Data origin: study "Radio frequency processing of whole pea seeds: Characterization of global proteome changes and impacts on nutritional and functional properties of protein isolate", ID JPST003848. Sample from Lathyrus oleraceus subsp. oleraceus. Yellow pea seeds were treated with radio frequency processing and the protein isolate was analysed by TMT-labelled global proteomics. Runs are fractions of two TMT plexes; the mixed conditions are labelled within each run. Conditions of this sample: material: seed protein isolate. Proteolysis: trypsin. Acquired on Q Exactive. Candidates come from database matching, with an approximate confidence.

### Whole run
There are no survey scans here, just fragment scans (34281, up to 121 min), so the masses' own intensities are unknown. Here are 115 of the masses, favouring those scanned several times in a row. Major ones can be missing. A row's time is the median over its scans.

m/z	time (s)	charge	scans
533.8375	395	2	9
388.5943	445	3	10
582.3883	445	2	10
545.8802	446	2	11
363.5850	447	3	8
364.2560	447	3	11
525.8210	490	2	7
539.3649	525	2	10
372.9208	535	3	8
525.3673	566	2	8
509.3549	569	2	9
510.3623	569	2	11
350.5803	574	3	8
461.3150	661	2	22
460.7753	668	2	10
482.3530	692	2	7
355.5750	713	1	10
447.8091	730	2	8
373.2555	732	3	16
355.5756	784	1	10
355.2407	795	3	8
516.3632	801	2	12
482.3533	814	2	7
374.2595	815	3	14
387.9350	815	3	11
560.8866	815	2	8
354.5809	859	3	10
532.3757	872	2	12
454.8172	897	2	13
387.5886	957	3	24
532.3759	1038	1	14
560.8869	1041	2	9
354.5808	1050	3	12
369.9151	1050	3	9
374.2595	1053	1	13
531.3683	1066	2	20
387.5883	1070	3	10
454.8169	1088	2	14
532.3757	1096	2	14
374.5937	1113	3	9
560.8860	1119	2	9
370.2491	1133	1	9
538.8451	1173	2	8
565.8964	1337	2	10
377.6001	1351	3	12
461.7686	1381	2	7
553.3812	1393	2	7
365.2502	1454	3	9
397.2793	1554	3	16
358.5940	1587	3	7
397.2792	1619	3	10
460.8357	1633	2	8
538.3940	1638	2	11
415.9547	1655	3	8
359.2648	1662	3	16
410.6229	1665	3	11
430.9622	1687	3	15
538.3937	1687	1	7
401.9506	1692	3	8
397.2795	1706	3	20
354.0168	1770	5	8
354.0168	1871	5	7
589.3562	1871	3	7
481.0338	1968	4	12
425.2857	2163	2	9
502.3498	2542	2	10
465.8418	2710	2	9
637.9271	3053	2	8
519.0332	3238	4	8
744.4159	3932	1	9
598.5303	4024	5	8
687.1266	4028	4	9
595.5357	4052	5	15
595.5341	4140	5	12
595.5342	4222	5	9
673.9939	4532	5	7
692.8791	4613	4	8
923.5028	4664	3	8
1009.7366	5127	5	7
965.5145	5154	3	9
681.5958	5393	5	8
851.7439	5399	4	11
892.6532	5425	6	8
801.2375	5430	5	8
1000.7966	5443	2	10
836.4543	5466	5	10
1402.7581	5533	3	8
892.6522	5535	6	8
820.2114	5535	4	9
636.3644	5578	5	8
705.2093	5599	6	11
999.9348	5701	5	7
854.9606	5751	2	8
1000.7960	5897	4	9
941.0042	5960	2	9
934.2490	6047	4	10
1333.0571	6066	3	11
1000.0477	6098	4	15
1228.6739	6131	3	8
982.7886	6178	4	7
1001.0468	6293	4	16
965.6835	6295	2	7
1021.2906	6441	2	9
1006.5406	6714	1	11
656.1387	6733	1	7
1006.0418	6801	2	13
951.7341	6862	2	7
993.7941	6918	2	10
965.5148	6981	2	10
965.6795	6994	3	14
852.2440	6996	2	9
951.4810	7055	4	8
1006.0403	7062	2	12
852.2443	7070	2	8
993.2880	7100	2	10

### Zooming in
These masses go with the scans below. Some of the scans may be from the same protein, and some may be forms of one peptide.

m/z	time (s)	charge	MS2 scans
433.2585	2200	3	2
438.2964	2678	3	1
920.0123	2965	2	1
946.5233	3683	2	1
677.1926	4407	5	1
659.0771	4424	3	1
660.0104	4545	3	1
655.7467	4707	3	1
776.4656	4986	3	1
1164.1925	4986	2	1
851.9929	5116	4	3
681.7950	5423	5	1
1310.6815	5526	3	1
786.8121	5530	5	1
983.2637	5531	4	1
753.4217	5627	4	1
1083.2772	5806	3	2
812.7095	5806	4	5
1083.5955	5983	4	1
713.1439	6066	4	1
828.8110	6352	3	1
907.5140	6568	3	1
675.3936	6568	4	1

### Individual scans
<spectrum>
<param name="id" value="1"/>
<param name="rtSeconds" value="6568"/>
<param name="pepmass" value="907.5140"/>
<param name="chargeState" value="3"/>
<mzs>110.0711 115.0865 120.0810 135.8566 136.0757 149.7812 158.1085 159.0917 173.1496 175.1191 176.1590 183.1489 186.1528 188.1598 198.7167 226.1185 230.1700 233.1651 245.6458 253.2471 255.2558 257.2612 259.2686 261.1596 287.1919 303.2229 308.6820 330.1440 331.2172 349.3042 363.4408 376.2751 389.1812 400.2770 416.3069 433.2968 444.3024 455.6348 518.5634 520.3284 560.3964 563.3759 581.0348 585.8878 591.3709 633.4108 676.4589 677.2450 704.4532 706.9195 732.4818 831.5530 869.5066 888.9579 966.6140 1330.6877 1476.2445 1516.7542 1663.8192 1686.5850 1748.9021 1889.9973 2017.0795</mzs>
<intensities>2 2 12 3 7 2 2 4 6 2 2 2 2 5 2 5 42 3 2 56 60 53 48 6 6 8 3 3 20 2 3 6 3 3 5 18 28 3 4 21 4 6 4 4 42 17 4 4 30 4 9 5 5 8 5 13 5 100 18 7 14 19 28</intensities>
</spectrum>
Best match: [TMT6plex]-TLFLPQYTDADFILVVLSGK[TMT6plex] plus a sodium ion in place of a proton (+21.982 Da), site not determined
Match confidence: 0.45
Runners-up: [TMT6plex]-TIFLPQYTDADFILVVLSGK[TMT6plex] with a sodium ion in place of a proton (+21.982 Da) (unlocalised) 0.45
Protein: a variant or close relative of Vicilin 47k (vc-2, D3VNE2)
Peak annotations, taking the likeliest candidate:
m/z 120.0810: immonium F
m/z 136.0757: immonium Y
m/z 226.1185: int PQ
m/z 230.1700: tag ion
m/z 233.1651: int LF-CO
m/z 261.1596: int LF
m/z 303.2229: a1
m/z 331.2172: b1
m/z 376.2751: y1
m/z 389.1812: int PQY
m/z 416.3069: a2
m/z 433.2968: y2
m/z 444.3024: b2
m/z 520.3284: y3
m/z 563.3759: a3
m/z 591.3709: b3
m/z 633.4108: y4
m/z 676.4589: a4
m/z 704.4532: b4
m/z 732.4818: y5
m/z 831.5530: y6
m/z 1330.6877: b9
m/z 1516.7542: b11
m/z 1663.8192: b12
m/z 1889.9973: b14
m/z 2017.0795: y16

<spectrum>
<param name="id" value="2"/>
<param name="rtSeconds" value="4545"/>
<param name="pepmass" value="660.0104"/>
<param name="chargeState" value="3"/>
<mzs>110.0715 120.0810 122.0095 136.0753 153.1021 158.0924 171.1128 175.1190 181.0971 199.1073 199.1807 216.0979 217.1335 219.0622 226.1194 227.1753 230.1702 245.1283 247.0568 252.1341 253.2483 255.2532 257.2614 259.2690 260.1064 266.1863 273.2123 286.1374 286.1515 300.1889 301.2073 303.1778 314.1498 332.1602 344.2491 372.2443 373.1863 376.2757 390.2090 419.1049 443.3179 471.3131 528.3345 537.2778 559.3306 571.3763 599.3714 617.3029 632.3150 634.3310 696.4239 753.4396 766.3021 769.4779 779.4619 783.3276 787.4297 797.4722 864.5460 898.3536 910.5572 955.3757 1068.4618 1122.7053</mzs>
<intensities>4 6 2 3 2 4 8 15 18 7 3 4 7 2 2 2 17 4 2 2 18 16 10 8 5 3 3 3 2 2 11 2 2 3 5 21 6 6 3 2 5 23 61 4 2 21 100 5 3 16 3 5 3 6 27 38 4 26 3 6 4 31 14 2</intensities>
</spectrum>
Best match: [+229.1629]-AAVGAPTILGDC[+45.9877]PFSQR
Match confidence: 0.90
Protein: Glutathione S-transferase dhar2 (KIW84_066386, A0A9D5ADR7)
Peak annotations:
m/z 120.0810: immonium F
m/z 158.0924: y1-NH3
m/z 171.1128: int AV
m/z 175.1190: y1
m/z 181.0971: int PT-H2O
m/z 199.1073: int PT
m/z 199.1807: int IL-CO
m/z 216.0979: int SQ
m/z 217.1335: int PF-CO
m/z 219.0622: int C[+45.9877]P-CO
m/z 226.1194: int GAP
m/z 227.1753: int IL
m/z 230.1702: tag ion
m/z 245.1283: int PF
m/z 247.0568: int C[+45.9877]P
m/z 273.2123: a1
m/z 286.1374: int LGD
m/z 286.1515: y2-NH3
m/z 301.2073: b1
m/z 303.1778: y2
m/z 314.1498: int PFS-H2O
m/z 332.1602: int PFS
m/z 344.2491: a2
m/z 372.2443: b2
m/z 373.1863: y3-NH3
m/z 390.2090: y3
m/z 419.1049: int GDC[+45.9877]P
m/z 443.3179: a3
m/z 471.3131: b3
m/z 528.3345: b4
m/z 537.2778: y4
m/z 571.3763: a5
m/z 599.3714: b5
m/z 617.3029: y5-NH3
m/z 634.3310: y5
m/z 696.4239: b6
m/z 766.3021: y6-NH3
m/z 769.4779: a7
m/z 779.4619: b7-H2O
m/z 783.3276: y6
m/z 797.4722: b7
m/z 898.3536: y7
m/z 910.5572: b8
m/z 955.3757: y8
m/z 1068.4618: y9

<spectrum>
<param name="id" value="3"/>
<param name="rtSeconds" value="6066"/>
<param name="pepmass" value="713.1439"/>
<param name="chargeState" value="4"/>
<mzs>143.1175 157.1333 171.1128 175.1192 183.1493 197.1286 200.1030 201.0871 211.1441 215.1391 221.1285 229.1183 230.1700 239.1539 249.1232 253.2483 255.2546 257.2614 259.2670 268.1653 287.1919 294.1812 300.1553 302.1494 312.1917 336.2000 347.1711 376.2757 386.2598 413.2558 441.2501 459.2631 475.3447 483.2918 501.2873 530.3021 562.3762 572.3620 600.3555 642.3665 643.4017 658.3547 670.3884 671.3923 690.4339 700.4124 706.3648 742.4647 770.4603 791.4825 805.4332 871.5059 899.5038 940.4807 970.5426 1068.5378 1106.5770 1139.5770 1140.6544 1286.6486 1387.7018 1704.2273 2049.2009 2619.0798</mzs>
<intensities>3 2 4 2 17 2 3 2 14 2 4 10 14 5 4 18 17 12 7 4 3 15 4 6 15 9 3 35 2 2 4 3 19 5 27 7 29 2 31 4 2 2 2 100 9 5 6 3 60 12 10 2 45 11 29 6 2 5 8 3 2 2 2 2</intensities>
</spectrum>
Best match: [TMT6plex]-LM[Oxidation]TDVPFGVLLSGGLDSSLVAAVANR isolated at M+2
Match confidence: 0.85
Protein: Asparagine synthetase [glutamine-hydrolyzing] (KIW84_052709, A0A9D5ACB3)
Peak annotations:
m/z 175.1192: y1
m/z 230.1700: tag ion
m/z 459.2631: y4
m/z 530.3021: y5
m/z 642.3665: b4-CH4SO
m/z 700.4124: y7
m/z 706.3648: b4
m/z 805.4332: b5
m/z 1106.5770: b8

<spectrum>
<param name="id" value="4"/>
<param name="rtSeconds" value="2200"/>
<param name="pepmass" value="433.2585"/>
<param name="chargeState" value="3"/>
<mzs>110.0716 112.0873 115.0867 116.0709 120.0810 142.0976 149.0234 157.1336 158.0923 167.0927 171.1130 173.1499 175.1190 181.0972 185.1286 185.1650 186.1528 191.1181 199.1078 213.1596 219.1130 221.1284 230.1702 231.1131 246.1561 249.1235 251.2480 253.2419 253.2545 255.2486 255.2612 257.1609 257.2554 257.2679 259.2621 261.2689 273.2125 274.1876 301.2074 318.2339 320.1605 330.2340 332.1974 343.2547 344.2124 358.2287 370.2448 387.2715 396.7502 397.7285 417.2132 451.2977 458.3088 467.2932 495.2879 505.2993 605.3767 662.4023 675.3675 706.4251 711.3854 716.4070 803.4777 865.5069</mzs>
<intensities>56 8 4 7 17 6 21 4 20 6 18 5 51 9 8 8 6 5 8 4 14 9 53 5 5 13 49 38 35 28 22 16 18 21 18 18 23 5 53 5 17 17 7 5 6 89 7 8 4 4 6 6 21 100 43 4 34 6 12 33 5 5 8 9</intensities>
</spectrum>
Best match: [TMT6plex]-AGHPTFALVR
Match confidence: 0.99
Protein: Phenylcoumaran benzylic ether reductase Betv6 (KIW84_024590, A0A9D5BCX8)
Peak annotations:
m/z 110.0716: immonium H
m/z 112.0873: immonium R-NH3
m/z 120.0810: immonium F
m/z 157.1336: int AL-CO
m/z 158.0923: y1-NH3
m/z 171.1130: int PT-CO
m/z 175.1190: y1
m/z 181.0972: int PT-H2O
m/z 185.1286: int AL
m/z 185.1650: int LV-CO
m/z 191.1181: int FA-CO
m/z 199.1078: int PT
m/z 213.1596: int LV
m/z 219.1130: int FA
m/z 221.1284: int TF-CO
m/z 230.1702: tag ion
m/z 231.1131: int TF-H2O
m/z 249.1235: int TF
m/z 257.1609: y2-NH3
m/z 273.2125: a1
m/z 274.1876: y2
m/z 301.2074: b1
m/z 320.1605: int TFA
m/z 330.2340: a2
m/z 332.1974: int FAL
m/z 358.2287: b2
m/z 370.2448: y3-NH3
m/z 387.2715: y3
m/z 417.2132: int PTFA
m/z 458.3088: y4
m/z 467.2932: a3
m/z 495.2879: b3
m/z 605.3767: y5
m/z 706.4251: y6
m/z 803.4777: y7

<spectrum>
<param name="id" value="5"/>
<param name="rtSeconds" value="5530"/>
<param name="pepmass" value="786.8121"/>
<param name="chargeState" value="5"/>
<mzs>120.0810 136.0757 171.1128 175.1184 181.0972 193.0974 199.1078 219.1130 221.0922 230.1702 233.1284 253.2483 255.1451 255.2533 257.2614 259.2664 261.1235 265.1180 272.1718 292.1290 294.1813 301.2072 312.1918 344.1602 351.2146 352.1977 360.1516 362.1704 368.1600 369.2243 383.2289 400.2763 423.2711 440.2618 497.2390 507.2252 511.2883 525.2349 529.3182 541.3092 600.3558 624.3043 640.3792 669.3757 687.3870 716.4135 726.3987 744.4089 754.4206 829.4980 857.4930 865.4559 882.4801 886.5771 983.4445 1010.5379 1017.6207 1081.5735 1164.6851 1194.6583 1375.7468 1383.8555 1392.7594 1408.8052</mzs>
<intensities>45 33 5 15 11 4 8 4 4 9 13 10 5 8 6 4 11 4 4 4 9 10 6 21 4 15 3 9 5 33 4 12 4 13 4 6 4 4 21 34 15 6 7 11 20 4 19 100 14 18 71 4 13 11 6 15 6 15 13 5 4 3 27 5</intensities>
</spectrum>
Best match: [TMT6plex]-AVEASGIPYTYVSSNAFAGYFLPTLAQQNVTAPPR
Match confidence: 0.99
Protein: Phenylcoumaran benzylic ether reductase Betv6 (KIW84_024590, A0A9D5BCX8)
Peak annotations:
m/z 120.0810: immonium F
m/z 136.0757: immonium Y
m/z 171.1128: int GI
m/z 175.1184: y1
m/z 181.0972: int PT-H2O
m/z 193.0974: int GY-CO
m/z 199.1078: int PT
m/z 219.1130: int AF
m/z 221.0922: int GY
m/z 230.1702: tag ion
m/z 233.1284: int PY-CO
m/z 255.1451: y2-NH3
m/z 261.1235: int PY
m/z 265.1180: int YT
m/z 272.1718: y2
m/z 292.1290: int AGY
m/z 294.1813: int LPT-H2O
m/z 301.2072: b1
m/z 312.1918: int LPT
m/z 344.1602: int PYT-H2O
m/z 351.2146: y3-H2O
m/z 352.1977: y3-NH3
m/z 360.1516: int SSNA
m/z 362.1704: int PYT
m/z 368.1600: int GYF
m/z 369.2243: y3
m/z 383.2289: int PTLA
m/z 400.2763: b2
m/z 440.2618: y4
m/z 511.2883: int PTLAQ
m/z 525.2349: int PYTY
m/z 529.3182: b3
m/z 541.3092: y5
m/z 600.3558: b4
m/z 624.3043: int PYTYV
m/z 640.3792: y6
m/z 669.3757: b5-H2O
m/z 687.3870: b5
m/z 716.4135: a6
m/z 726.3987: b6-H2O
m/z 744.4089: b6
m/z 754.4206: y7
m/z 829.4980: a7
m/z 857.4930: b7
m/z 865.4559: y8-NH3
m/z 882.4801: y8
m/z 1010.5379: y9
m/z 1081.5735: y10
m/z 1194.6583: y11
m/z 1392.7594: y13

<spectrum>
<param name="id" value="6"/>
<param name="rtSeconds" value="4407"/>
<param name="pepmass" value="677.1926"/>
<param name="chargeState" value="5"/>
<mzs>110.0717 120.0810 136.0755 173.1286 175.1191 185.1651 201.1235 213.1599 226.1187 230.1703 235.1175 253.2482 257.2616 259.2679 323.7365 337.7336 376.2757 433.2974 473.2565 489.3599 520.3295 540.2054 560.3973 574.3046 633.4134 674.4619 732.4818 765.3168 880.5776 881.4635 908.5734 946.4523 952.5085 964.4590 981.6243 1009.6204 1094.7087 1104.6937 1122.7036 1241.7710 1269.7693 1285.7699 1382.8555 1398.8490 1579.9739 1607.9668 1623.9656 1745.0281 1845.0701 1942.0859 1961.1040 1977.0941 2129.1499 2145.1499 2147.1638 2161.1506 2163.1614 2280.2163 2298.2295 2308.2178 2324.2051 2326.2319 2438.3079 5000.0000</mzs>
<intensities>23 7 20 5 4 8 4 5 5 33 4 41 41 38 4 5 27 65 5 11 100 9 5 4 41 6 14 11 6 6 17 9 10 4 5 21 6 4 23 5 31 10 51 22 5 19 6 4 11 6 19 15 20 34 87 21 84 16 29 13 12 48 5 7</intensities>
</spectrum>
Best match: [+229.1629]-SK[+229.1629]PRTLFLPQC[+45.9877]TDADFILVVLSGK[+229.1629]
Match confidence: 0.90
Protein: a variant or close relative of Vicilin 47k (vc-2, D3VNE2)
Peak annotations:
m/z 120.0810: immonium F
m/z 230.1703: tag ion
m/z 337.7336: b2^2
m/z 376.2757: y1
m/z 433.2974: y2
m/z 520.3295: y3
m/z 633.4134: y4
m/z 674.4619: b2
m/z 732.4818: y5
m/z 2438.3079: b17

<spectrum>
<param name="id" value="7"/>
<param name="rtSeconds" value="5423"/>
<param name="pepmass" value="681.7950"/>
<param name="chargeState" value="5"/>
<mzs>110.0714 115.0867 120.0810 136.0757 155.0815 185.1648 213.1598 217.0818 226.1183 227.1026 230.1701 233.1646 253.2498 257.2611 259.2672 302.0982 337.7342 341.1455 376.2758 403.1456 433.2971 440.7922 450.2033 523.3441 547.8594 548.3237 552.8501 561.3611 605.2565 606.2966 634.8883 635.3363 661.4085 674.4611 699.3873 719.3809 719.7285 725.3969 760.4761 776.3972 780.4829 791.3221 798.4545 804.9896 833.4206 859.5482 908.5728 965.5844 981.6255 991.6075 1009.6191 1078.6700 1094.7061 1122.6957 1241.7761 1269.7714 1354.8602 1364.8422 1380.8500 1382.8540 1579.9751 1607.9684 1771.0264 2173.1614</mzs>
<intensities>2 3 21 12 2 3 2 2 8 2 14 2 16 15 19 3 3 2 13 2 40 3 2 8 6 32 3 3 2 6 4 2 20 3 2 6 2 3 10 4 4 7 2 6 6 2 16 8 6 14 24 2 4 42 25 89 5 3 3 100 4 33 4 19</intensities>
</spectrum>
Best match: [TMT6plex]-SK[TMT6plex]PHTLFLPQYTDADFILVVLS[Formyl]GK[TMT6plex]
Match confidence: 0.45
Runners-up: [TMT6plex]-SK[TMT6plex]PHTIFLPQYTDADFILVVLS[Formyl]GK[TMT6plex] 0.45
Protein: a variant or close relative of Vicilin 47k (vc-2, D3VNE2)
Peak annotations, taking the likeliest candidate:
m/z 110.0714: immonium H
m/z 120.0810: immonium F
m/z 136.0757: immonium Y
m/z 185.1648: int LV-CO
m/z 213.1598: int LV
m/z 217.0818: int TD
m/z 226.1183: int PQ
m/z 230.1701: tag ion
m/z 302.0982: int DAD
m/z 337.7342: b2^2
m/z 376.2758: y1
m/z 403.1456: int TDAD
m/z 433.2971: y2
m/z 548.3237: y3
m/z 552.8501: b6-H2O^2
m/z 605.2565: int PQYTD
m/z 661.4085: y4
m/z 674.4611: b2
m/z 760.4761: y5
m/z 859.5482: y6
m/z 908.5728: b4
m/z 981.6255: a5
m/z 991.6075: b5-H2O
m/z 1009.6191: b5
m/z 1094.7061: a6
m/z 1122.6957: b6
m/z 1241.7761: a7
m/z 1269.7714: b7
m/z 1354.8602: a8
m/z 1364.8422: b8-H2O
m/z 1382.8540: b8
m/z 1579.9751: a10
m/z 1607.9684: b10
m/z 1771.0264: b11
m/z 2173.1614: b15

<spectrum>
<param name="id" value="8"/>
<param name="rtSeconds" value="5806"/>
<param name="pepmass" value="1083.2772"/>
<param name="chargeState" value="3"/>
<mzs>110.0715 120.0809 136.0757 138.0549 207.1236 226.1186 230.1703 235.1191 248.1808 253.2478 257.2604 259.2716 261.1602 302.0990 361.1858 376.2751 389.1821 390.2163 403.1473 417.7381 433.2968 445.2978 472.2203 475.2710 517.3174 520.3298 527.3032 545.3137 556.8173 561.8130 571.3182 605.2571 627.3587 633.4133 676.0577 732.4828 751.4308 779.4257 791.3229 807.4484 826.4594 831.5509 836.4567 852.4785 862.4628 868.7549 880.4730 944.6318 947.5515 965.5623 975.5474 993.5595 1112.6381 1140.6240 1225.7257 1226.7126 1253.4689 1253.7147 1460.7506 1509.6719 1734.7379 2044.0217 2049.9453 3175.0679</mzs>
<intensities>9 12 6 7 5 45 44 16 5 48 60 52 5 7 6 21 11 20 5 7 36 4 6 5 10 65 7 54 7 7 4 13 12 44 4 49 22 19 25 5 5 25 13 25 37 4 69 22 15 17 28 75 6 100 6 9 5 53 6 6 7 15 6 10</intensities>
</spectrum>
Best match: [TMT6plex]-SK[Succinyl]PHTLFLPQYTDADFILVVLSGK[TMT6plex]
Match confidence: 0.45
Runners-up: [TMT6plex]-SK[Succinyl]PHTIFLPQYTDADFILVVLSGK[TMT6plex] 0.45
Protein: a variant or close relative of Vicilin 47k (vc-2, D3VNE2)
Peak annotations, taking the likeliest candidate:
m/z 110.0715: immonium H
m/z 120.0809: immonium F
m/z 136.0757: immonium Y
m/z 207.1236: int PH-CO
m/z 226.1186: int PQ
m/z 230.1703: tag ion
m/z 235.1191: int PH
m/z 261.1602: int LF
m/z 302.0990: int DAD
m/z 376.2751: y1
m/z 389.1821: int PQY
m/z 390.2163: b4^2
m/z 403.1473: int TDAD
m/z 433.2968: y2
m/z 517.3174: a2
m/z 520.3298: y3
m/z 527.3032: b2-H2O
m/z 545.3137: b2
m/z 561.8130: b7-H2O^2
m/z 605.2571: int PQYTD
m/z 627.3587: b8^2
m/z 633.4133: y4
m/z 732.4828: y5
m/z 751.4308: a4
m/z 779.4257: b4
m/z 831.5509: y6
m/z 852.4785: a5
m/z 862.4628: b5-H2O
m/z 880.4730: b5
m/z 944.6318: y7
m/z 965.5623: a6
m/z 975.5474: b6-H2O
m/z 993.5595: b6
m/z 1112.6381: a7
m/z 1140.6240: b7
m/z 1253.7147: b8
m/z 2044.0217: b15

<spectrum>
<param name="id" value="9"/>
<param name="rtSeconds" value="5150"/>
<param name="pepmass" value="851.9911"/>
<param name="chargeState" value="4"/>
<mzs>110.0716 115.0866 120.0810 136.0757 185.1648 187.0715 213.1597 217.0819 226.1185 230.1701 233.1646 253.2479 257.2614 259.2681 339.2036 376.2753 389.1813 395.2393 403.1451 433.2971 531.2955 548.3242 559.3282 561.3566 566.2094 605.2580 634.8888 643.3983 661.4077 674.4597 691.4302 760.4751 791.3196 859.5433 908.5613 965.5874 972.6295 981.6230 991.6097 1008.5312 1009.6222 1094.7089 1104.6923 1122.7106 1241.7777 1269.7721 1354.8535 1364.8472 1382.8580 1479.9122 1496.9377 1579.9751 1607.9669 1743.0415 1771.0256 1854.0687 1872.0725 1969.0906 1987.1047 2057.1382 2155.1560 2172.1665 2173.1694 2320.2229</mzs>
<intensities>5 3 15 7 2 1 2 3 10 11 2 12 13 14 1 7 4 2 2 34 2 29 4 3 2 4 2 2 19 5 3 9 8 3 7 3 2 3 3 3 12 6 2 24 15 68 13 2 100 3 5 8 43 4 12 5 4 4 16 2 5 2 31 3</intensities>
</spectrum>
Best match: [TMT6plex]-SK[TMT6plex]PHTLFLPQYTDADFILVVLS[Formyl]GK[TMT6plex]
Match confidence: 0.45
Runners-up: [TMT6plex]-SK[TMT6plex]PHTIFLPQYTDADFILVVLS[Formyl]GK[TMT6plex] 0.45
Protein: a variant or close relative of Vicilin 47k (vc-2, D3VNE2)
Peak annotations, taking the likeliest candidate:
m/z 110.0716: immonium H
m/z 120.0810: immonium F
m/z 136.0757: immonium Y
m/z 185.1648: int LV-CO
m/z 187.0715: int DA
m/z 213.1597: int LV
m/z 217.0819: int TD
m/z 226.1185: int PQ
m/z 230.1701: tag ion
m/z 339.2036: int LPQ
m/z 376.2753: y1
m/z 389.1813: int PQY
m/z 403.1451: int TDAD
m/z 433.2971: y2
m/z 531.2955: y3-NH3
m/z 548.3242: y3
m/z 605.2580: int PQYTD
m/z 643.3983: y4-H2O
m/z 661.4077: y4
m/z 674.4597: b2
m/z 760.4751: y5
m/z 859.5433: y6
m/z 972.6295: y7
m/z 981.6230: a5
m/z 991.6097: b5-H2O
m/z 1009.6222: b5
m/z 1094.7089: a6
m/z 1104.6923: b6-H2O
m/z 1122.7106: b6
m/z 1241.7777: a7
m/z 1269.7721: b7
m/z 1354.8535: a8
m/z 1364.8472: b8-H2O
m/z 1382.8580: b8
m/z 1479.9122: b9
m/z 1579.9751: a10
m/z 1607.9669: b10
m/z 1743.0415: a11
m/z 1771.0256: b11
m/z 1854.0687: b12-H2O
m/z 1872.0725: b12
m/z 1969.0906: b13-H2O
m/z 1987.1047: b13
m/z 2155.1560: b15-H2O
m/z 2173.1694: b15
m/z 2320.2229: b16

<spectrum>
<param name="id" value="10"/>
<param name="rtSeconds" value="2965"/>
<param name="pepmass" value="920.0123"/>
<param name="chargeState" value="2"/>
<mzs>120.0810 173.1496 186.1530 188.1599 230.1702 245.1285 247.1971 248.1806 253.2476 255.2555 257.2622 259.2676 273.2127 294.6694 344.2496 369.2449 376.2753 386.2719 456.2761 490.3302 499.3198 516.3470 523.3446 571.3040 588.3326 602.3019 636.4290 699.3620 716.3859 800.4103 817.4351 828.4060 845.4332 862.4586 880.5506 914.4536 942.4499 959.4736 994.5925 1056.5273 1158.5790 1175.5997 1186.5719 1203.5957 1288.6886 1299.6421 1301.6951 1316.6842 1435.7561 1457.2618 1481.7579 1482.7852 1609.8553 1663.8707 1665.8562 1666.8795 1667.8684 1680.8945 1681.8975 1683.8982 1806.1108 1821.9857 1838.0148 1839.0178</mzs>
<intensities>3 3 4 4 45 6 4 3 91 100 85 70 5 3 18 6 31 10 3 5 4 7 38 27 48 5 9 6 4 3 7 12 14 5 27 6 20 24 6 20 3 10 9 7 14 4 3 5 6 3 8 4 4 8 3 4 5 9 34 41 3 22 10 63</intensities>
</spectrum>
Best match: [TMT6plex]-RSDQENPFIFK[TMT6plex]
Match confidence: 0.99
Protein: Vicilin 47k (vc-2, D3VNE2)
Peak annotations:
m/z 120.0810: immonium F
m/z 230.1702: tag ion
m/z 376.2753: y1
m/z 386.2719: b1
m/z 456.2761: b2-NH3
m/z 523.3446: y2
m/z 571.3040: b3-NH3
m/z 588.3326: b3
m/z 602.3019: b8^2
m/z 636.4290: y3
m/z 699.3620: b4-NH3
m/z 716.3859: b4
m/z 817.4351: a5
m/z 828.4060: b5-NH3
m/z 845.4332: b5
m/z 880.5506: y5
m/z 942.4499: b6-NH3
m/z 959.4736: b6
m/z 994.5925: y6
m/z 1056.5273: b7
m/z 1175.5997: a8
m/z 1186.5719: b8-NH3
m/z 1203.5957: b8
m/z 1288.6886: a9
m/z 1316.6842: b9
m/z 1435.7561: y10-H2O
m/z 1839.0178: precursor

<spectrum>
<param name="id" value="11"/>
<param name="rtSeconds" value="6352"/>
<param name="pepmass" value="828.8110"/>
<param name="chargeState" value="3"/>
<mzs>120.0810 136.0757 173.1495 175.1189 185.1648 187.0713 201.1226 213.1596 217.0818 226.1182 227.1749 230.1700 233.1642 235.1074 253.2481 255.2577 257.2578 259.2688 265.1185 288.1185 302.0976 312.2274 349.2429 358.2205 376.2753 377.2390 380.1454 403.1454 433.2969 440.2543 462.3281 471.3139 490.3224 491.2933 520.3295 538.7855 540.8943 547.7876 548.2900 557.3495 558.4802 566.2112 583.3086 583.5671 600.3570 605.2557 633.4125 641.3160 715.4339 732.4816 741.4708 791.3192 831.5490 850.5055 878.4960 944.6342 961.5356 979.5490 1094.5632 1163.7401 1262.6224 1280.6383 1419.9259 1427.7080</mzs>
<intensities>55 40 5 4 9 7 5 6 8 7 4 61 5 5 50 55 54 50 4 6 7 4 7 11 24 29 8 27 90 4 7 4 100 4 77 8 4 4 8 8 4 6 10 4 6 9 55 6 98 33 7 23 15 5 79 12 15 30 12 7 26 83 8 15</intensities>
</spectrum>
Best match: [TMT6plex]-FLPQYTDADFILVVLSGK[TMT6plex]
Match confidence: 0.99
Protein: a variant or close relative of Vicilin 47k (vc-2, D3VNE2)
Peak annotations:
m/z 120.0810: immonium F
m/z 136.0757: immonium Y
m/z 185.1648: int LV-CO
m/z 187.0713: int DA
m/z 201.1226: int LS
m/z 213.1596: int LV
m/z 217.0818: int TD
m/z 226.1182: int PQ
m/z 227.1749: int IL
m/z 230.1700: tag ion
m/z 265.1185: int YT
m/z 288.1185: int TDA
m/z 302.0976: int DAD
m/z 312.2274: int LVV
m/z 349.2429: a1
m/z 376.2753: y1
m/z 377.2390: b1
m/z 380.1454: int YTD
m/z 403.1454: int TDAD
m/z 433.2969: y2
m/z 462.3281: a2
m/z 490.3224: b2
m/z 520.3295: y3
m/z 605.2557: int PQYTD
m/z 633.4125: y4
m/z 715.4339: b4
m/z 732.4816: y5
m/z 831.5490: y6
m/z 850.5055: a5
m/z 878.4960: b5
m/z 944.6342: y7
m/z 961.5356: b6-H2O
m/z 979.5490: b6
m/z 1094.5632: b7
m/z 1262.6224: b9-H2O
m/z 1280.6383: b9
m/z 1427.7080: b10

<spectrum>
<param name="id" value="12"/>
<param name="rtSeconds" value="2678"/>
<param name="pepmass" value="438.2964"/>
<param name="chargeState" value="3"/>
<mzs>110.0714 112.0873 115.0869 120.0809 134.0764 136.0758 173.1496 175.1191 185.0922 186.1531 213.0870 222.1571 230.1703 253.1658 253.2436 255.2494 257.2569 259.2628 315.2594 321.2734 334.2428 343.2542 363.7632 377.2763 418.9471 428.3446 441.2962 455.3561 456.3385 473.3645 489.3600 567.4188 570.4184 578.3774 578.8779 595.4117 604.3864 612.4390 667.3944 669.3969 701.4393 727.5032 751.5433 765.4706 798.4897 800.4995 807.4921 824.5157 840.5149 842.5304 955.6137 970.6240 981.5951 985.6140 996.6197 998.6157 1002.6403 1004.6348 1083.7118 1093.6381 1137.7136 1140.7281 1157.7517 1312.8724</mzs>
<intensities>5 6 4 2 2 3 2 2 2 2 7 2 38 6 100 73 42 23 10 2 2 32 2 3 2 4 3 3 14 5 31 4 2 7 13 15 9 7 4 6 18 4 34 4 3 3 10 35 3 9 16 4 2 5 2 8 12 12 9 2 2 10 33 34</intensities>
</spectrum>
Best match: [TMT6plex]-LIRPDLK[TMT6plex]
Match confidence: 0.99
Protein: Asparagine synthetase [glutamine-hydrolyzing] (KIW84_052709, A0A9D5ACB3)
Peak annotations:
m/z 112.0873: immonium R-NH3
m/z 230.1703: tag ion
m/z 315.2594: a1
m/z 343.2542: b1
m/z 428.3446: a2
m/z 456.3385: b2
m/z 489.3600: y2
m/z 595.4117: b3-NH3
m/z 604.3864: y3
m/z 612.4390: b3
m/z 701.4393: y4
m/z 807.4921: b5-NH3
m/z 824.5157: b5
m/z 840.5149: y5-NH3
m/z 970.6240: y6
m/z 1312.8724: precursor

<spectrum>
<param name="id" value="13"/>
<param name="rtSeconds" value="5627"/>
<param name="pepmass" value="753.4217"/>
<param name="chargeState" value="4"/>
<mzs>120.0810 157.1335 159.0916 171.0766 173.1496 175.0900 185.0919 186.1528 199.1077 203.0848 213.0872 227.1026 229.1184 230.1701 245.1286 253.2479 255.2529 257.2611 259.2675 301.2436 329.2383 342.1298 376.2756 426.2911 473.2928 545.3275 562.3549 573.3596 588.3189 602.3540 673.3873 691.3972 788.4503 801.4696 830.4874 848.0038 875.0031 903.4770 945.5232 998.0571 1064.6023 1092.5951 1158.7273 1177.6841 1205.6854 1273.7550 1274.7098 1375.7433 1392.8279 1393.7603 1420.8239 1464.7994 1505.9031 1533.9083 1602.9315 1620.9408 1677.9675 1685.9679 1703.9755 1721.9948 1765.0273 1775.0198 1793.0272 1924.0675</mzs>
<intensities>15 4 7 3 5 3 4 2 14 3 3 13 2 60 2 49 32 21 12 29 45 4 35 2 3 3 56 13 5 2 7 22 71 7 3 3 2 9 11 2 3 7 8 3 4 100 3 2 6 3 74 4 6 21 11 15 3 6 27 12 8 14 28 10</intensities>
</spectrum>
Best match: [TMT6plex]-VPFLDK[TMT6plex]DFISTAMAIDPEWK[TMT6plex]
Match confidence: 0.99
Protein: Asparagine synthetase [glutamine-hydrolyzing] (KIW84_052709, A0A9D5ACB3)
Peak annotations:
m/z 120.0810: immonium F
m/z 159.0916: immonium W
m/z 175.0900: int AM-CO
m/z 185.0919: int DP-CO
m/z 199.1077: int PE-CO
m/z 203.0848: int AM
m/z 213.0872: int DP
m/z 227.1026: int PE
m/z 229.1184: int LD
m/z 230.1701: tag ion
m/z 245.1286: int PF
m/z 301.2436: a1
m/z 329.2383: b1
m/z 342.1298: int DPE
m/z 376.2756: y1
m/z 426.2911: b2
m/z 473.2928: int DK[TMT6plex]
m/z 545.3275: y2-NH3
m/z 562.3549: y2
m/z 573.3596: b3
m/z 588.3189: int DK[TMT6plex]D
m/z 673.3873: y3-H2O
m/z 691.3972: y3
m/z 788.4503: y4
m/z 801.4696: b5
m/z 903.4770: y5
m/z 945.5232: int PFLDK[TMT6plex]D
m/z 998.0571: b14^2
m/z 1158.7273: b6
m/z 1273.7550: b7
m/z 1392.8279: a8
m/z 1420.8239: b8
m/z 1505.9031: a9
m/z 1533.9083: b9
m/z 1602.9315: b10-H2O
m/z 1620.9408: b10
m/z 1703.9755: b11-H2O
m/z 1721.9948: b11
m/z 1765.0273: a12
m/z 1775.0198: b12-H2O
m/z 1793.0272: b12
m/z 1924.0675: b13

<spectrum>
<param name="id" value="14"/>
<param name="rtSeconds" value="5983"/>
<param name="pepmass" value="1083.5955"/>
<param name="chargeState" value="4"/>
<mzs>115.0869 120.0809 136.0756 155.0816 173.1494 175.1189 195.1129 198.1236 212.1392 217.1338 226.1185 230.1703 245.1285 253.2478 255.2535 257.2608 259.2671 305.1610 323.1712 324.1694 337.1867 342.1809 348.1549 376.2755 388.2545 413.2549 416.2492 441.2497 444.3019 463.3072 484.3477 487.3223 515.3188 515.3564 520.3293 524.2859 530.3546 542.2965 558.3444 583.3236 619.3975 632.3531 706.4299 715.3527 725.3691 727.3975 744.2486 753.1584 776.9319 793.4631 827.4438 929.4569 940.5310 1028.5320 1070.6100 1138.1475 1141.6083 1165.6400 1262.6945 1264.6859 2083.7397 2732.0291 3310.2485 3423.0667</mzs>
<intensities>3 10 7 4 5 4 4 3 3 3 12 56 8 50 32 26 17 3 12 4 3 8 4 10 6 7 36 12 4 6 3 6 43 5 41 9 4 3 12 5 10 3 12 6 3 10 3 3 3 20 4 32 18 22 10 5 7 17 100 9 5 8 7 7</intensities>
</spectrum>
Best match: [TMT6plex]-WVPDSDVIVGLLEEK[TMT6plex]YPEPPFVTPPQFSSVGSK[TMT6plex]
Match confidence: 0.99
Protein: Glutathione S-transferase dhar2 (KIW84_066386, A0A9D5ADR7)
Peak annotations:
m/z 120.0809: immonium F
m/z 136.0756: immonium Y
m/z 195.1129: int PP
m/z 198.1236: int PQ-CO
m/z 217.1338: int PF-CO
m/z 226.1185: int PQ
m/z 230.1703: tag ion
m/z 245.1285: int PF
m/z 323.1712: int PPQ
m/z 342.1809: int PPF
m/z 376.2755: y1
m/z 388.2545: a1
m/z 416.2492: b1
m/z 441.2497: int PPFV
m/z 463.3072: y2
m/z 487.3223: a2
m/z 515.3188: b2
m/z 520.3293: y3
m/z 542.2965: int PPFVT
m/z 583.3236: y9^2
m/z 619.3975: y4
m/z 706.4299: y5
m/z 727.3975: b4
m/z 793.4631: y6
m/z 929.4569: b6
m/z 940.5310: y7
m/z 1028.5320: b7
m/z 1141.6083: b8
m/z 1165.6400: y9
m/z 1262.6945: y10
m/z 1264.6859: b18^2

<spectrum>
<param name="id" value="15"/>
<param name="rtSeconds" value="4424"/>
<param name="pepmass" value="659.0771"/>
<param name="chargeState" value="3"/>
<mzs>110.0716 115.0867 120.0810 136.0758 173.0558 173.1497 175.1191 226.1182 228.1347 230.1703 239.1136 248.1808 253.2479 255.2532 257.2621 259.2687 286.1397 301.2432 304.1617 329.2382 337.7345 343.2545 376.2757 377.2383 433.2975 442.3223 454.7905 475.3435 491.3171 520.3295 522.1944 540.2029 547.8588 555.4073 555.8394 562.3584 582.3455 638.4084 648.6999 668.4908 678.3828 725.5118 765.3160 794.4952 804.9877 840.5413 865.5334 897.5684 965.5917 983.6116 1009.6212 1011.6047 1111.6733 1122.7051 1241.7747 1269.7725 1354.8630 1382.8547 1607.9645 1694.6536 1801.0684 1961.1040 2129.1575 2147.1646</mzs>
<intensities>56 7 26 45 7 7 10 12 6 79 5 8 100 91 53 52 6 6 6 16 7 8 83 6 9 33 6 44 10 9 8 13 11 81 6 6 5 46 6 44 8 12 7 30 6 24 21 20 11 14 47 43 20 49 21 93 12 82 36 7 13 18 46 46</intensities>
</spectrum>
Best match: [TMT6plex]-VIILGDGNVAGVYVK[TMT6plex]
Match confidence: 0.90
Protein: Phenylcoumaran benzylic ether reductase Betv6 (KIW84_024590, A0A9D5BCX8)
Peak annotations:
m/z 136.0758: immonium Y
m/z 228.1347: int VAG
m/z 230.1703: tag ion
m/z 286.1397: int LGD
m/z 301.2432: a1
m/z 329.2382: b1
m/z 376.2757: y1
m/z 442.3223: b2
m/z 475.3435: y2
m/z 555.4073: b3
m/z 638.4084: y3
m/z 668.4908: b4
m/z 725.5118: b5
m/z 794.4952: y5
m/z 840.5413: b6
m/z 865.5334: y6
m/z 897.5684: b7
m/z 983.6116: a8
m/z 1011.6047: b8

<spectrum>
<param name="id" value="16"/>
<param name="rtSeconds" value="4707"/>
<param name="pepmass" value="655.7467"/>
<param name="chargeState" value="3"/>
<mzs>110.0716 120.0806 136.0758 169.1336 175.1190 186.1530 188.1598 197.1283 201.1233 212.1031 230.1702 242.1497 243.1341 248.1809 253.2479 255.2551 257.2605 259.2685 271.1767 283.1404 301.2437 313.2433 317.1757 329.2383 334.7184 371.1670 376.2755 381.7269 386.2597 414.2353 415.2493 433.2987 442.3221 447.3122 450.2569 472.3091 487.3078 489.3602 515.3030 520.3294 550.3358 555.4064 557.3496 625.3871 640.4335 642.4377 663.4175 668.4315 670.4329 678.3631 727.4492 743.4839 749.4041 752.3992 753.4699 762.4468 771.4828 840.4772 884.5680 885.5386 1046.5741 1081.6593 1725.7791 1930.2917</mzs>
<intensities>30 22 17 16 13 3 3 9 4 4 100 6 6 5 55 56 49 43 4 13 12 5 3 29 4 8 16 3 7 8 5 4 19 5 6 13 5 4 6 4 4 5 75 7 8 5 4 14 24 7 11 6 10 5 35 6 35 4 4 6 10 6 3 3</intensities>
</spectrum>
Best match: [TMT6plex]-VLDLTIPVK[TMT6plex]NPGQL
Match confidence: 0.65
Runners-up: [TMT6plex]-VLDLTIPVNK[TMT6plex]PGQL 0.10
Peak annotations, taking the likeliest candidate:
m/z 230.1702: tag ion
m/z 242.1497: y2-H2O
m/z 243.1341: y2-NH3
m/z 283.1404: int PGQ
m/z 301.2437: a1
m/z 329.2383: b1
m/z 414.2353: y4
m/z 442.3221: b2
m/z 557.3496: b3
m/z 642.4377: a4
m/z 668.4315: int PVK[TMT6plex]N
m/z 670.4329: b4
m/z 743.4839: a5
m/z 753.4699: b5-H2O
m/z 762.4468: y12^2
m/z 771.4828: b5
m/z 884.5680: b6
m/z 885.5386: y6
m/z 1081.6593: y8

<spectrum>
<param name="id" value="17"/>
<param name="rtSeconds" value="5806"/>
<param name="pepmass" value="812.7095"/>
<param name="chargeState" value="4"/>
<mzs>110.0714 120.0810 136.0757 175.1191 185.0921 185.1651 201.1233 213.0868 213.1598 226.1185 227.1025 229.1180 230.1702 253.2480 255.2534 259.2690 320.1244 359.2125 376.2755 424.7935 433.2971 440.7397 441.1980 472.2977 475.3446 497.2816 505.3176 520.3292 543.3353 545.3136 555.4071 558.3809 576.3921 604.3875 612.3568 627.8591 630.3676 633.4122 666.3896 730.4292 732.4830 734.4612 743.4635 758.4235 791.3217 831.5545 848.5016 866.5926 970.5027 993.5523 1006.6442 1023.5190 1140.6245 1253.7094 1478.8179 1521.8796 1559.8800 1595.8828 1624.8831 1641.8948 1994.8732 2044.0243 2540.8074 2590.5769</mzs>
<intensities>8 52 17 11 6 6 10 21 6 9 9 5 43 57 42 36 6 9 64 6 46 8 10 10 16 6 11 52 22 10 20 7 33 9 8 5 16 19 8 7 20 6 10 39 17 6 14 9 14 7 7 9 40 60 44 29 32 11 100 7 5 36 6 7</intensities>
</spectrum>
Best match: [TMT6plex]-SK[Succinyl]PHTLFLPQYTDADFILVVLSGK[TMT6plex]
Match confidence: 0.45
Runners-up: [TMT6plex]-SK[Succinyl]PHTIFLPQYTDADFILVVLSGK[TMT6plex] 0.45
Protein: a variant or close relative of Vicilin 47k (vc-2, D3VNE2)
Peak annotations, taking the likeliest candidate:
m/z 110.0714: immonium H
m/z 120.0810: immonium F
m/z 136.0757: immonium Y
m/z 185.1651: int LV-CO
m/z 201.1233: int LS
m/z 213.1598: int LV
m/z 226.1185: int PQ
m/z 230.1702: tag ion
m/z 376.2755: y1
m/z 433.2971: y2
m/z 440.7397: b5^2
m/z 497.2816: b6^2
m/z 520.3292: y3
m/z 545.3136: b2
m/z 633.4122: y4
m/z 732.4830: y5
m/z 831.5545: y6
m/z 993.5523: b6
m/z 1140.6245: b7
m/z 1253.7094: b8
m/z 1478.8179: b10
m/z 1641.8948: b11
m/z 2044.0243: b15

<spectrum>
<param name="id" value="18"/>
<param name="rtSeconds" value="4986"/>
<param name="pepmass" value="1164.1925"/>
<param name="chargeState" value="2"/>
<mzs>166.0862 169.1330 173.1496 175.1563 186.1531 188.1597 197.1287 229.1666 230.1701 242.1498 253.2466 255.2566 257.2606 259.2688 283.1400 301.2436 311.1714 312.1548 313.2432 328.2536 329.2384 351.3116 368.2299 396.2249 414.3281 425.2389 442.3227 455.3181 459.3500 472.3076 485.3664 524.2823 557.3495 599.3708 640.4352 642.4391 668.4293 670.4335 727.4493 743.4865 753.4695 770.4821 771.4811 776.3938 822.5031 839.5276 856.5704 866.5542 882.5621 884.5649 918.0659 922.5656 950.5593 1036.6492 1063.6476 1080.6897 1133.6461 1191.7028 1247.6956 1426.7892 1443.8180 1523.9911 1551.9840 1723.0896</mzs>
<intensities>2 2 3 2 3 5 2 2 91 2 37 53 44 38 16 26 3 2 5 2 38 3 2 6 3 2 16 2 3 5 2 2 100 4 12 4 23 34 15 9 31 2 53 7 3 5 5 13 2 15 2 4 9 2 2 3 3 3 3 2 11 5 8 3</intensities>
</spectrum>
Best match: [TMT6plex]-VLDLTIPVNK[TMT6plex]PGQLQSF
Match confidence: 0.99
Protein: a variant or close relative of Vicilin 47k (vc-2, D3VNE2)
Peak annotations:
m/z 166.0862: y1
m/z 169.1330: int PV-CO
m/z 197.1287: int PV
m/z 230.1701: tag ion
m/z 242.1498: int QL
m/z 283.1400: int PGQ
m/z 301.2436: a1
m/z 311.1714: int PVN
m/z 329.2384: b1
m/z 396.2249: int PGQL
m/z 414.3281: a2
m/z 442.3227: b2
m/z 455.3181: int K[TMT6plex]P
m/z 472.3076: int NK[TMT6plex]
m/z 524.2823: int PGQLQ
m/z 557.3495: b3
m/z 642.4391: a4
m/z 668.4293: int PVNK[TMT6plex]
m/z 670.4335: b4
m/z 743.4865: a5
m/z 753.4695: b5-H2O
m/z 771.4811: b5
m/z 776.3938: y7
m/z 822.5031: int PVNK[TMT6plex]PG
m/z 856.5704: a6
m/z 866.5542: b6-H2O
m/z 884.5649: b6
m/z 1080.6897: b8
m/z 1133.6461: y8
m/z 1247.6956: y9
m/z 1426.7892: y11-NH3
m/z 1443.8180: y11
m/z 1523.9911: a10
m/z 1551.9840: b10

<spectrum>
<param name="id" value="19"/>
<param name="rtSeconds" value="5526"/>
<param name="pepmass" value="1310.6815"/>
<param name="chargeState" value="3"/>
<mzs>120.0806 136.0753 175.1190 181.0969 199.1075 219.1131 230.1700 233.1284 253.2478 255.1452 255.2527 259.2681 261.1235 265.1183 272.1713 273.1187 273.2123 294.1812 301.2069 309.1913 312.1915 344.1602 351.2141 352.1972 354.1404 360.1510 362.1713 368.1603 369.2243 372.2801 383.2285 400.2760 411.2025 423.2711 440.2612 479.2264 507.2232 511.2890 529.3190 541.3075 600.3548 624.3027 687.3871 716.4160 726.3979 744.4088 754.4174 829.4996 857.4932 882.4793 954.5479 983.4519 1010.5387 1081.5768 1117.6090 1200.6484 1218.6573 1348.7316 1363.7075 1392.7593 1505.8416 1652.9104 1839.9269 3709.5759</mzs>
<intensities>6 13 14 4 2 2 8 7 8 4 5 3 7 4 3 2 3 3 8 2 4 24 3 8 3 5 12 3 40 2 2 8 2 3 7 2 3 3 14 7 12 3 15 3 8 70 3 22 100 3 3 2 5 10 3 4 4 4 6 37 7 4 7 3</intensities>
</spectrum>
Same neutral mass as scan 5, in a different charge state and at about the same time. The peaks in common include that scan's y3, y4, y5, y7, y8, y9, y10 and y13.
Best match: [TMT6plex]-AVEASGIPYTYVSSNAFAGYFLPTLAQQNVTAPPR
Match confidence: 0.99
Protein: Phenylcoumaran benzylic ether reductase Betv6 (KIW84_024590, A0A9D5BCX8)
Peak annotations:
m/z 120.0806: immonium F
m/z 136.0753: immonium Y
m/z 175.1190: y1
m/z 181.0969: int PT-H2O
m/z 199.1075: int PT
m/z 219.1131: int AF
m/z 230.1700: tag ion
m/z 233.1284: int PY-CO
m/z 255.1452: y2-NH3
m/z 261.1235: int PY
m/z 265.1183: int YT
m/z 272.1713: y2
m/z 273.1187: int SNA
m/z 273.2123: a1
m/z 294.1812: int LPT-H2O
m/z 301.2069: b1
m/z 312.1915: int LPT
m/z 344.1602: int PYT-H2O
m/z 351.2141: y3-H2O
m/z 352.1972: y3-NH3
m/z 360.1510: int SSNA
m/z 362.1713: int PYT
m/z 368.1603: int GYF
m/z 369.2243: y3
m/z 372.2801: a2
m/z 383.2285: int PTLA
m/z 400.2760: b2
m/z 440.2612: y4
m/z 511.2890: int PTLAQ
m/z 529.3190: b3
m/z 541.3075: y5
m/z 600.3548: b4
m/z 624.3027: int PYTYV
m/z 687.3871: b5
m/z 716.4160: a6
m/z 726.3979: b6-H2O
m/z 744.4088: b6
m/z 754.4174: y7
m/z 829.4996: a7
m/z 857.4932: b7
m/z 882.4793: y8
m/z 954.5479: b8
m/z 1010.5387: y9
m/z 1081.5768: y10
m/z 1117.6090: b9
m/z 1200.6484: b10-H2O
m/z 1218.6573: b10
m/z 1363.7075: b11-H2O
m/z 1392.7593: y13
m/z 1505.8416: y14
m/z 1652.9104: y15
m/z 1839.9269: b16

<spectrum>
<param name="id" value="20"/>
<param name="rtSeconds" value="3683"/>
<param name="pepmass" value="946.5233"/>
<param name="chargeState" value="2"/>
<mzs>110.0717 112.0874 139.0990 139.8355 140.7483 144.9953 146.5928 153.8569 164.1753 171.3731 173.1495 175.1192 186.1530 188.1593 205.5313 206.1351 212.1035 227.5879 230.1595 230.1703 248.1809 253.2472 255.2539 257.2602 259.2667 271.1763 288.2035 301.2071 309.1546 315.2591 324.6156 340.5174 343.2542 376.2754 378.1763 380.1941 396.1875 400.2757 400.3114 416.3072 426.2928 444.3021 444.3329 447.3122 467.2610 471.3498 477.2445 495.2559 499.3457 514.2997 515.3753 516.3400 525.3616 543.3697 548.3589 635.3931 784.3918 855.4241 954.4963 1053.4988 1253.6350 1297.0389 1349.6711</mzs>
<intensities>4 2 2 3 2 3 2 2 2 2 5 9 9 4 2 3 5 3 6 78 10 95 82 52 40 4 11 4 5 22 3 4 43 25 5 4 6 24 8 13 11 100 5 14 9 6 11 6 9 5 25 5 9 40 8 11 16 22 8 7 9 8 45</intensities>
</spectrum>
Best match: [+229.1629]-LTVPGGPSVAC[+45.9877]STAK[+229.1629]
Match confidence: 0.90
Protein: Asparagine synthetase [glutamine-hydrolyzing] (KIW84_052709, A0A9D5ACB3)
Peak annotations:
m/z 212.1035: int PGG
m/z 230.1703: tag ion
m/z 309.1546: int PGGP
m/z 315.2591: a1
m/z 343.2542: b1
m/z 376.2754: y1
m/z 396.1875: int PGGPS
m/z 416.3072: a2
m/z 426.2928: b2-H2O
m/z 444.3021: b2
m/z 447.3122: y2
m/z 495.2559: int PGGPSV
m/z 515.3753: a3
m/z 525.3616: b3-H2O
m/z 543.3697: b3
m/z 548.3589: y3
m/z 635.3931: y4
m/z 784.3918: y5
m/z 855.4241: y6
m/z 954.4963: y7
m/z 1349.6711: y12

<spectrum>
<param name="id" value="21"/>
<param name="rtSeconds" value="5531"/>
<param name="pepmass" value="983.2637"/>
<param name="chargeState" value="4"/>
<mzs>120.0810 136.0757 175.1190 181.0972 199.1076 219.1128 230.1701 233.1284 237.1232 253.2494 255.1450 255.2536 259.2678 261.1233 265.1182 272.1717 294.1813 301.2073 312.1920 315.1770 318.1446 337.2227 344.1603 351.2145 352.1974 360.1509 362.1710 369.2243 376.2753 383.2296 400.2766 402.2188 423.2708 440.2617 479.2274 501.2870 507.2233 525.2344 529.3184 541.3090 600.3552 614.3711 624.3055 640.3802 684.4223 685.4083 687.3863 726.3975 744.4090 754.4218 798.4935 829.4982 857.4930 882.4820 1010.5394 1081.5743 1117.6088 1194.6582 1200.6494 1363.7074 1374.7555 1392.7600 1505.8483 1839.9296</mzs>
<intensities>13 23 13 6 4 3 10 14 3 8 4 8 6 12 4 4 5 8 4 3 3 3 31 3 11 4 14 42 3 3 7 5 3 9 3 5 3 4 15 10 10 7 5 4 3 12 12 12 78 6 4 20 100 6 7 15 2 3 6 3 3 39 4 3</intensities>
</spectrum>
The same neutral mass as scan 5, in a different charge state and at about the same time. The peaks in common include scan 5's y5, y6, y7, y8, y9, y10, y11 and y13.
Best match: [TMT6plex]-AVEASGIPYTYVSSNAFAGYFLPTLAQQNVTAPPR
Match confidence: 0.99
Protein: Phenylcoumaran benzylic ether reductase Betv6 (KIW84_024590, A0A9D5BCX8)
Peak annotations:
m/z 120.0810: immonium F
m/z 136.0757: immonium Y
m/z 175.1190: y1
m/z 181.0972: int PT-H2O
m/z 199.1076: int PT
m/z 219.1128: int AF
m/z 230.1701: tag ion
m/z 233.1284: int PY-CO
m/z 237.1232: int YT-CO
m/z 255.1450: y2-NH3
m/z 261.1233: int PY
m/z 265.1182: int YT
m/z 272.1717: y2
m/z 294.1813: int LPT-H2O
m/z 301.2073: b1
m/z 312.1920: int LPT
m/z 344.1603: int PYT-H2O
m/z 351.2145: y3-H2O
m/z 352.1974: y3-NH3
m/z 360.1509: int SSNA
m/z 362.1710: int PYT
m/z 369.2243: y3
m/z 383.2296: int PTLA
m/z 400.2766: b2
m/z 440.2617: y4
m/z 525.2344: int PYTY
m/z 529.3184: b3
m/z 541.3090: y5
m/z 600.3552: b4
m/z 624.3055: int PYTYV
m/z 640.3802: y6
m/z 687.3863: b5
m/z 726.3975: b6-H2O
m/z 744.4090: b6
m/z 754.4218: y7
m/z 829.4982: a7
m/z 857.4930: b7
m/z 882.4820: y8
m/z 1010.5394: y9
m/z 1081.5743: y10
m/z 1117.6088: b9
m/z 1194.6582: y11
m/z 1200.6494: b10-H2O
m/z 1363.7074: b11-H2O
m/z 1374.7555: y13-H2O
m/z 1392.7600: y13
m/z 1505.8483: y14
m/z 1839.9296: b16

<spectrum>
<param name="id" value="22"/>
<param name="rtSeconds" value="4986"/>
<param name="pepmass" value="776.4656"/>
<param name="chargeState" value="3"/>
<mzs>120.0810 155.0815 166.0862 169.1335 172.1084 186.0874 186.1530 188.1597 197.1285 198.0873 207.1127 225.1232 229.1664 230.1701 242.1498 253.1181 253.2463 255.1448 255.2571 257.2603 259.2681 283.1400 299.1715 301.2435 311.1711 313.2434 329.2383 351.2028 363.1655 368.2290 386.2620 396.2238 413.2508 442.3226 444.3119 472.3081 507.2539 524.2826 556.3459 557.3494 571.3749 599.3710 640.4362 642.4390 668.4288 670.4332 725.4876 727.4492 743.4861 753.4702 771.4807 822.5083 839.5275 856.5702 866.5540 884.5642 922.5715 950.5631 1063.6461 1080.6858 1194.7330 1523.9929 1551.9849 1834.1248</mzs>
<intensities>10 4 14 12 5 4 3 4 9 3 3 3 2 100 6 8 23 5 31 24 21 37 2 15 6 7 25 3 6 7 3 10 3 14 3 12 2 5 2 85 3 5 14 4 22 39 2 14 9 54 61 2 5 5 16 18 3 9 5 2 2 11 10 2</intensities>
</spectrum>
Same neutral mass as scan 18, at another charge and at about the same time. Recurring here: that scan's b2, b3, b4, b5, b6, b8, b10 and y1.
Best match: [TMT6plex]-VLDLTIPVNK[TMT6plex]PGQLQSF
Match confidence: 0.99
Protein: a variant or close relative of Vicilin 47k (vc-2, D3VNE2)
Peak annotations:
m/z 120.0810: immonium F
m/z 155.0815: int PG
m/z 166.0862: y1
m/z 169.1335: int PV-CO
m/z 186.0874: int GQ
m/z 197.1285: int PV
m/z 230.1701: tag ion
m/z 242.1498: int QL
m/z 253.1181: y2
m/z 283.1400: int PGQ
m/z 299.1715: int GQL
m/z 301.2435: a1
m/z 311.1711: int PVN
m/z 329.2383: b1
m/z 363.1655: y3-H2O
m/z 396.2238: int PGQL
m/z 442.3226: b2
m/z 444.3119: int NK[TMT6plex]-CO
m/z 472.3081: int NK[TMT6plex]
m/z 524.2826: int PGQLQ
m/z 557.3494: b3
m/z 571.3749: int VNK[TMT6plex]
m/z 642.4390: a4
m/z 668.4288: int PVNK[TMT6plex]
m/z 670.4332: b4
m/z 743.4861: a5
m/z 753.4702: b5-H2O
m/z 771.4807: b5
m/z 822.5083: int PVNK[TMT6plex]PG
m/z 856.5702: a6
m/z 866.5540: b6-H2O
m/z 884.5642: b6
m/z 1080.6858: b8
m/z 1194.7330: b9
m/z 1523.9929: a10
m/z 1551.9849: b10
m/z 1834.1248: b13

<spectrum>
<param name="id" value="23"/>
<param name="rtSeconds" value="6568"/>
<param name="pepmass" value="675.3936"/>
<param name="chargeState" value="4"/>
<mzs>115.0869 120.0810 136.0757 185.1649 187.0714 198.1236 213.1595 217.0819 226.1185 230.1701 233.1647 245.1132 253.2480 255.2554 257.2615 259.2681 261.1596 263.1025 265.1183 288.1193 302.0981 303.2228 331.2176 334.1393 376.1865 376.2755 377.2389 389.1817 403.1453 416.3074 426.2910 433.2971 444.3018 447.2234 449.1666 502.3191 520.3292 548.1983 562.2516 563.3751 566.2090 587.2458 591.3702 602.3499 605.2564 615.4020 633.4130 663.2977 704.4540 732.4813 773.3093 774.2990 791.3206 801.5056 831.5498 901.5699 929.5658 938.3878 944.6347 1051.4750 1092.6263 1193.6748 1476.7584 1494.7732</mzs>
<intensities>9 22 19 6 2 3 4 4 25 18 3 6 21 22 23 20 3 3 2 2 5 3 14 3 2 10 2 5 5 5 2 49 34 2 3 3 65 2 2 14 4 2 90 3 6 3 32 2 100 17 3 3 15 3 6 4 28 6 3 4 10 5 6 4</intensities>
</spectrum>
Best match: [TMT6plex]-TLFLPQYTDADFILVVLSGK[TMT6plex]
Match confidence: 0.50
Runners-up: [TMT6plex]-TIFLPQYTDADFILVVLSGK[TMT6plex] 0.50
Protein: a variant or close relative of Vicilin 47k (vc-2, D3VNE2)
Peak annotations, taking the likeliest candidate:
m/z 120.0810: immonium F
m/z 136.0757: immonium Y
m/z 185.1649: int LV-CO
m/z 187.0714: int DA
m/z 198.1236: int PQ-CO
m/z 213.1595: int LV
m/z 217.0819: int TD
m/z 226.1185: int PQ
m/z 230.1701: tag ion
m/z 233.1647: int LF-CO
m/z 261.1596: int LF
m/z 263.1025: int DF
m/z 265.1183: int YT
m/z 288.1193: int TDA
m/z 302.0981: int DAD
m/z 303.2228: a1
m/z 331.2176: b1
m/z 334.1393: int ADF
m/z 376.1865: int DFI
m/z 376.2755: y1
m/z 389.1817: int PQY
m/z 403.1453: int TDAD
m/z 416.3074: a2
m/z 426.2910: b2-H2O
m/z 433.2971: y2
m/z 444.3018: b2
m/z 447.2234: int ADFI
m/z 449.1666: int DADF
m/z 502.3191: y3-H2O
m/z 520.3292: y3
m/z 563.3751: a3
m/z 591.3702: b3
m/z 605.2564: int PQYTD
m/z 615.4020: y4-H2O
m/z 633.4130: y4
m/z 704.4540: b4
m/z 732.4813: y5
m/z 801.5056: b5
m/z 831.5498: y6
m/z 901.5699: a6
m/z 929.5658: b6
m/z 944.6347: y7
m/z 1092.6263: b7
m/z 1193.6748: b8
m/z 1476.7584: b11-H2O
m/z 1494.7732: b11

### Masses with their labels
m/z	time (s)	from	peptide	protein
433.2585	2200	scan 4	[TMT6plex]-AGHPTFALVR	Phenylcoumaran benzylic ether reductase Betv6 (A0A9D5BCX8)
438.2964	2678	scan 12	[TMT6plex]-LIRPDLK[TMT6plex]	Asparagine synthetase [glutamine-hydrolyzing] (A0A9D5ACB3)
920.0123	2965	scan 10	[TMT6plex]-RSDQENPFIFK[TMT6plex]	vc-2
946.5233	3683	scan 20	[+229.1629]-LTVPGGPSVAC[+45.9877]STAK[+229.1629]	Asparagine synthetase [glutamine-hydrolyzing] (A0A9D5ACB3)
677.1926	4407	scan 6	[+229.1629]-SK[+229.1629]PRTLFLPQC[+45.9877]TDADFILVVLSGK[+229.1629]	a variant or close relative of vc-2
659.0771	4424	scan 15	[TMT6plex]-VIILGDGNVAGVYVK[TMT6plex]	Phenylcoumaran benzylic ether reductase Betv6 (A0A9D5BCX8)
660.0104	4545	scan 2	[+229.1629]-AAVGAPTILGDC[+45.9877]PFSQR	Glutathione S-transferase dhar2 (A0A9D5ADR7)
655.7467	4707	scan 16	[TMT6plex]-VLDLTIPVK[TMT6plex]NPGQL (uncertain)	-
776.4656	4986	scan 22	[TMT6plex]-VLDLTIPVNK[TMT6plex]PGQLQSF	a variant or close relative of vc-2
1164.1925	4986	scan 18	[TMT6plex]-VLDLTIPVNK[TMT6plex]PGQLQSF	a variant or close relative of vc-2
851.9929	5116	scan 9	[TMT6plex]-SK[TMT6plex]PHTLFLPQYTDADFILVVLS[Formyl]GK[TMT6plex] (I or L uncertain)	a variant or close relative of vc-2
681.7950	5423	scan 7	[TMT6plex]-SK[TMT6plex]PHTLFLPQYTDADFILVVLS[Formyl]GK[TMT6plex] (I or L uncertain)	a variant or close relative of vc-2
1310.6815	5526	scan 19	[TMT6plex]-AVEASGIPYTYVSSNAFAGYFLPTLAQQNVTAPPR	Phenylcoumaran benzylic ether reductase Betv6 (A0A9D5BCX8)
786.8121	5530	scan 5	[TMT6plex]-AVEASGIPYTYVSSNAFAGYFLPTLAQQNVTAPPR	Phenylcoumaran benzylic ether reductase Betv6 (A0A9D5BCX8)
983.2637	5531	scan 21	[TMT6plex]-AVEASGIPYTYVSSNAFAGYFLPTLAQQNVTAPPR	Phenylcoumaran benzylic ether reductase Betv6 (A0A9D5BCX8)
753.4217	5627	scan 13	[TMT6plex]-VPFLDK[TMT6plex]DFISTAMAIDPEWK[TMT6plex]	Asparagine synthetase [glutamine-hydrolyzing] (A0A9D5ACB3)
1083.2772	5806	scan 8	[TMT6plex]-SK[Succinyl]PHTLFLPQYTDADFILVVLSGK[TMT6plex] (I or L uncertain)	a variant or close relative of vc-2
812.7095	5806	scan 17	[TMT6plex]-SK[Succinyl]PHTLFLPQYTDADFILVVLSGK[TMT6plex] (I or L uncertain)	a variant or close relative of vc-2
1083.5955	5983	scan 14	[TMT6plex]-WVPDSDVIVGLLEEK[TMT6plex]YPEPPFVTPPQFSSVGSK[TMT6plex]	Glutathione S-transferase dhar2 (A0A9D5ADR7)
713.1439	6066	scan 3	[TMT6plex]-LM[Oxidation]TDVPFGVLLSGGLDSSLVAAVANR isolated at M+2	Asparagine synthetase [glutamine-hydrolyzing] (A0A9D5ACB3)
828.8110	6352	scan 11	[TMT6plex]-FLPQYTDADFILVVLSGK[TMT6plex]	a variant or close relative of vc-2
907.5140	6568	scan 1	[TMT6plex]-TLFLPQYTDADFILVVLSGK[TMT6plex] and a sodium ion in place of a proton (+21.982 Da), position not fixed by the fragments (I or L uncertain)	a variant or close relative of vc-2
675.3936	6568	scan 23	[TMT6plex]-TLFLPQYTDADFILVVLSGK[TMT6plex] (I or L uncertain)	a variant or close relative of vc-2

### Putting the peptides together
- Scans 1, 6, 7, 8, 9, 10, 11, 17, 18, 22 and 23: 6 peptides of Vicilin 47k (vc-2, D3VNE2) or of its close relatives.
- Scans 2 and 14: 2 peptides of Glutathione S-transferase dhar2 (KIW84_066386, A0A9D5ADR7). These scans cover residues 31-47 and 91-123 of its 234 residues.
- Scans 3, 12, 13 and 20: 4 peptides of Asparagine synthetase [glutamine-hydrolyzing] (KIW84_052709, A0A9D5ACB3). These scans cover residues 222-247, 396-422 and 513-527 of its 570 residues.
- Scans 4, 5, 15, 19 and 21: 3 peptides of Phenylcoumaran benzylic ether reductase Betv6 (KIW84_024590, A0A9D5BCX8). These scans cover residues 27-36, 139-173 and 176-190 of its 308 residues.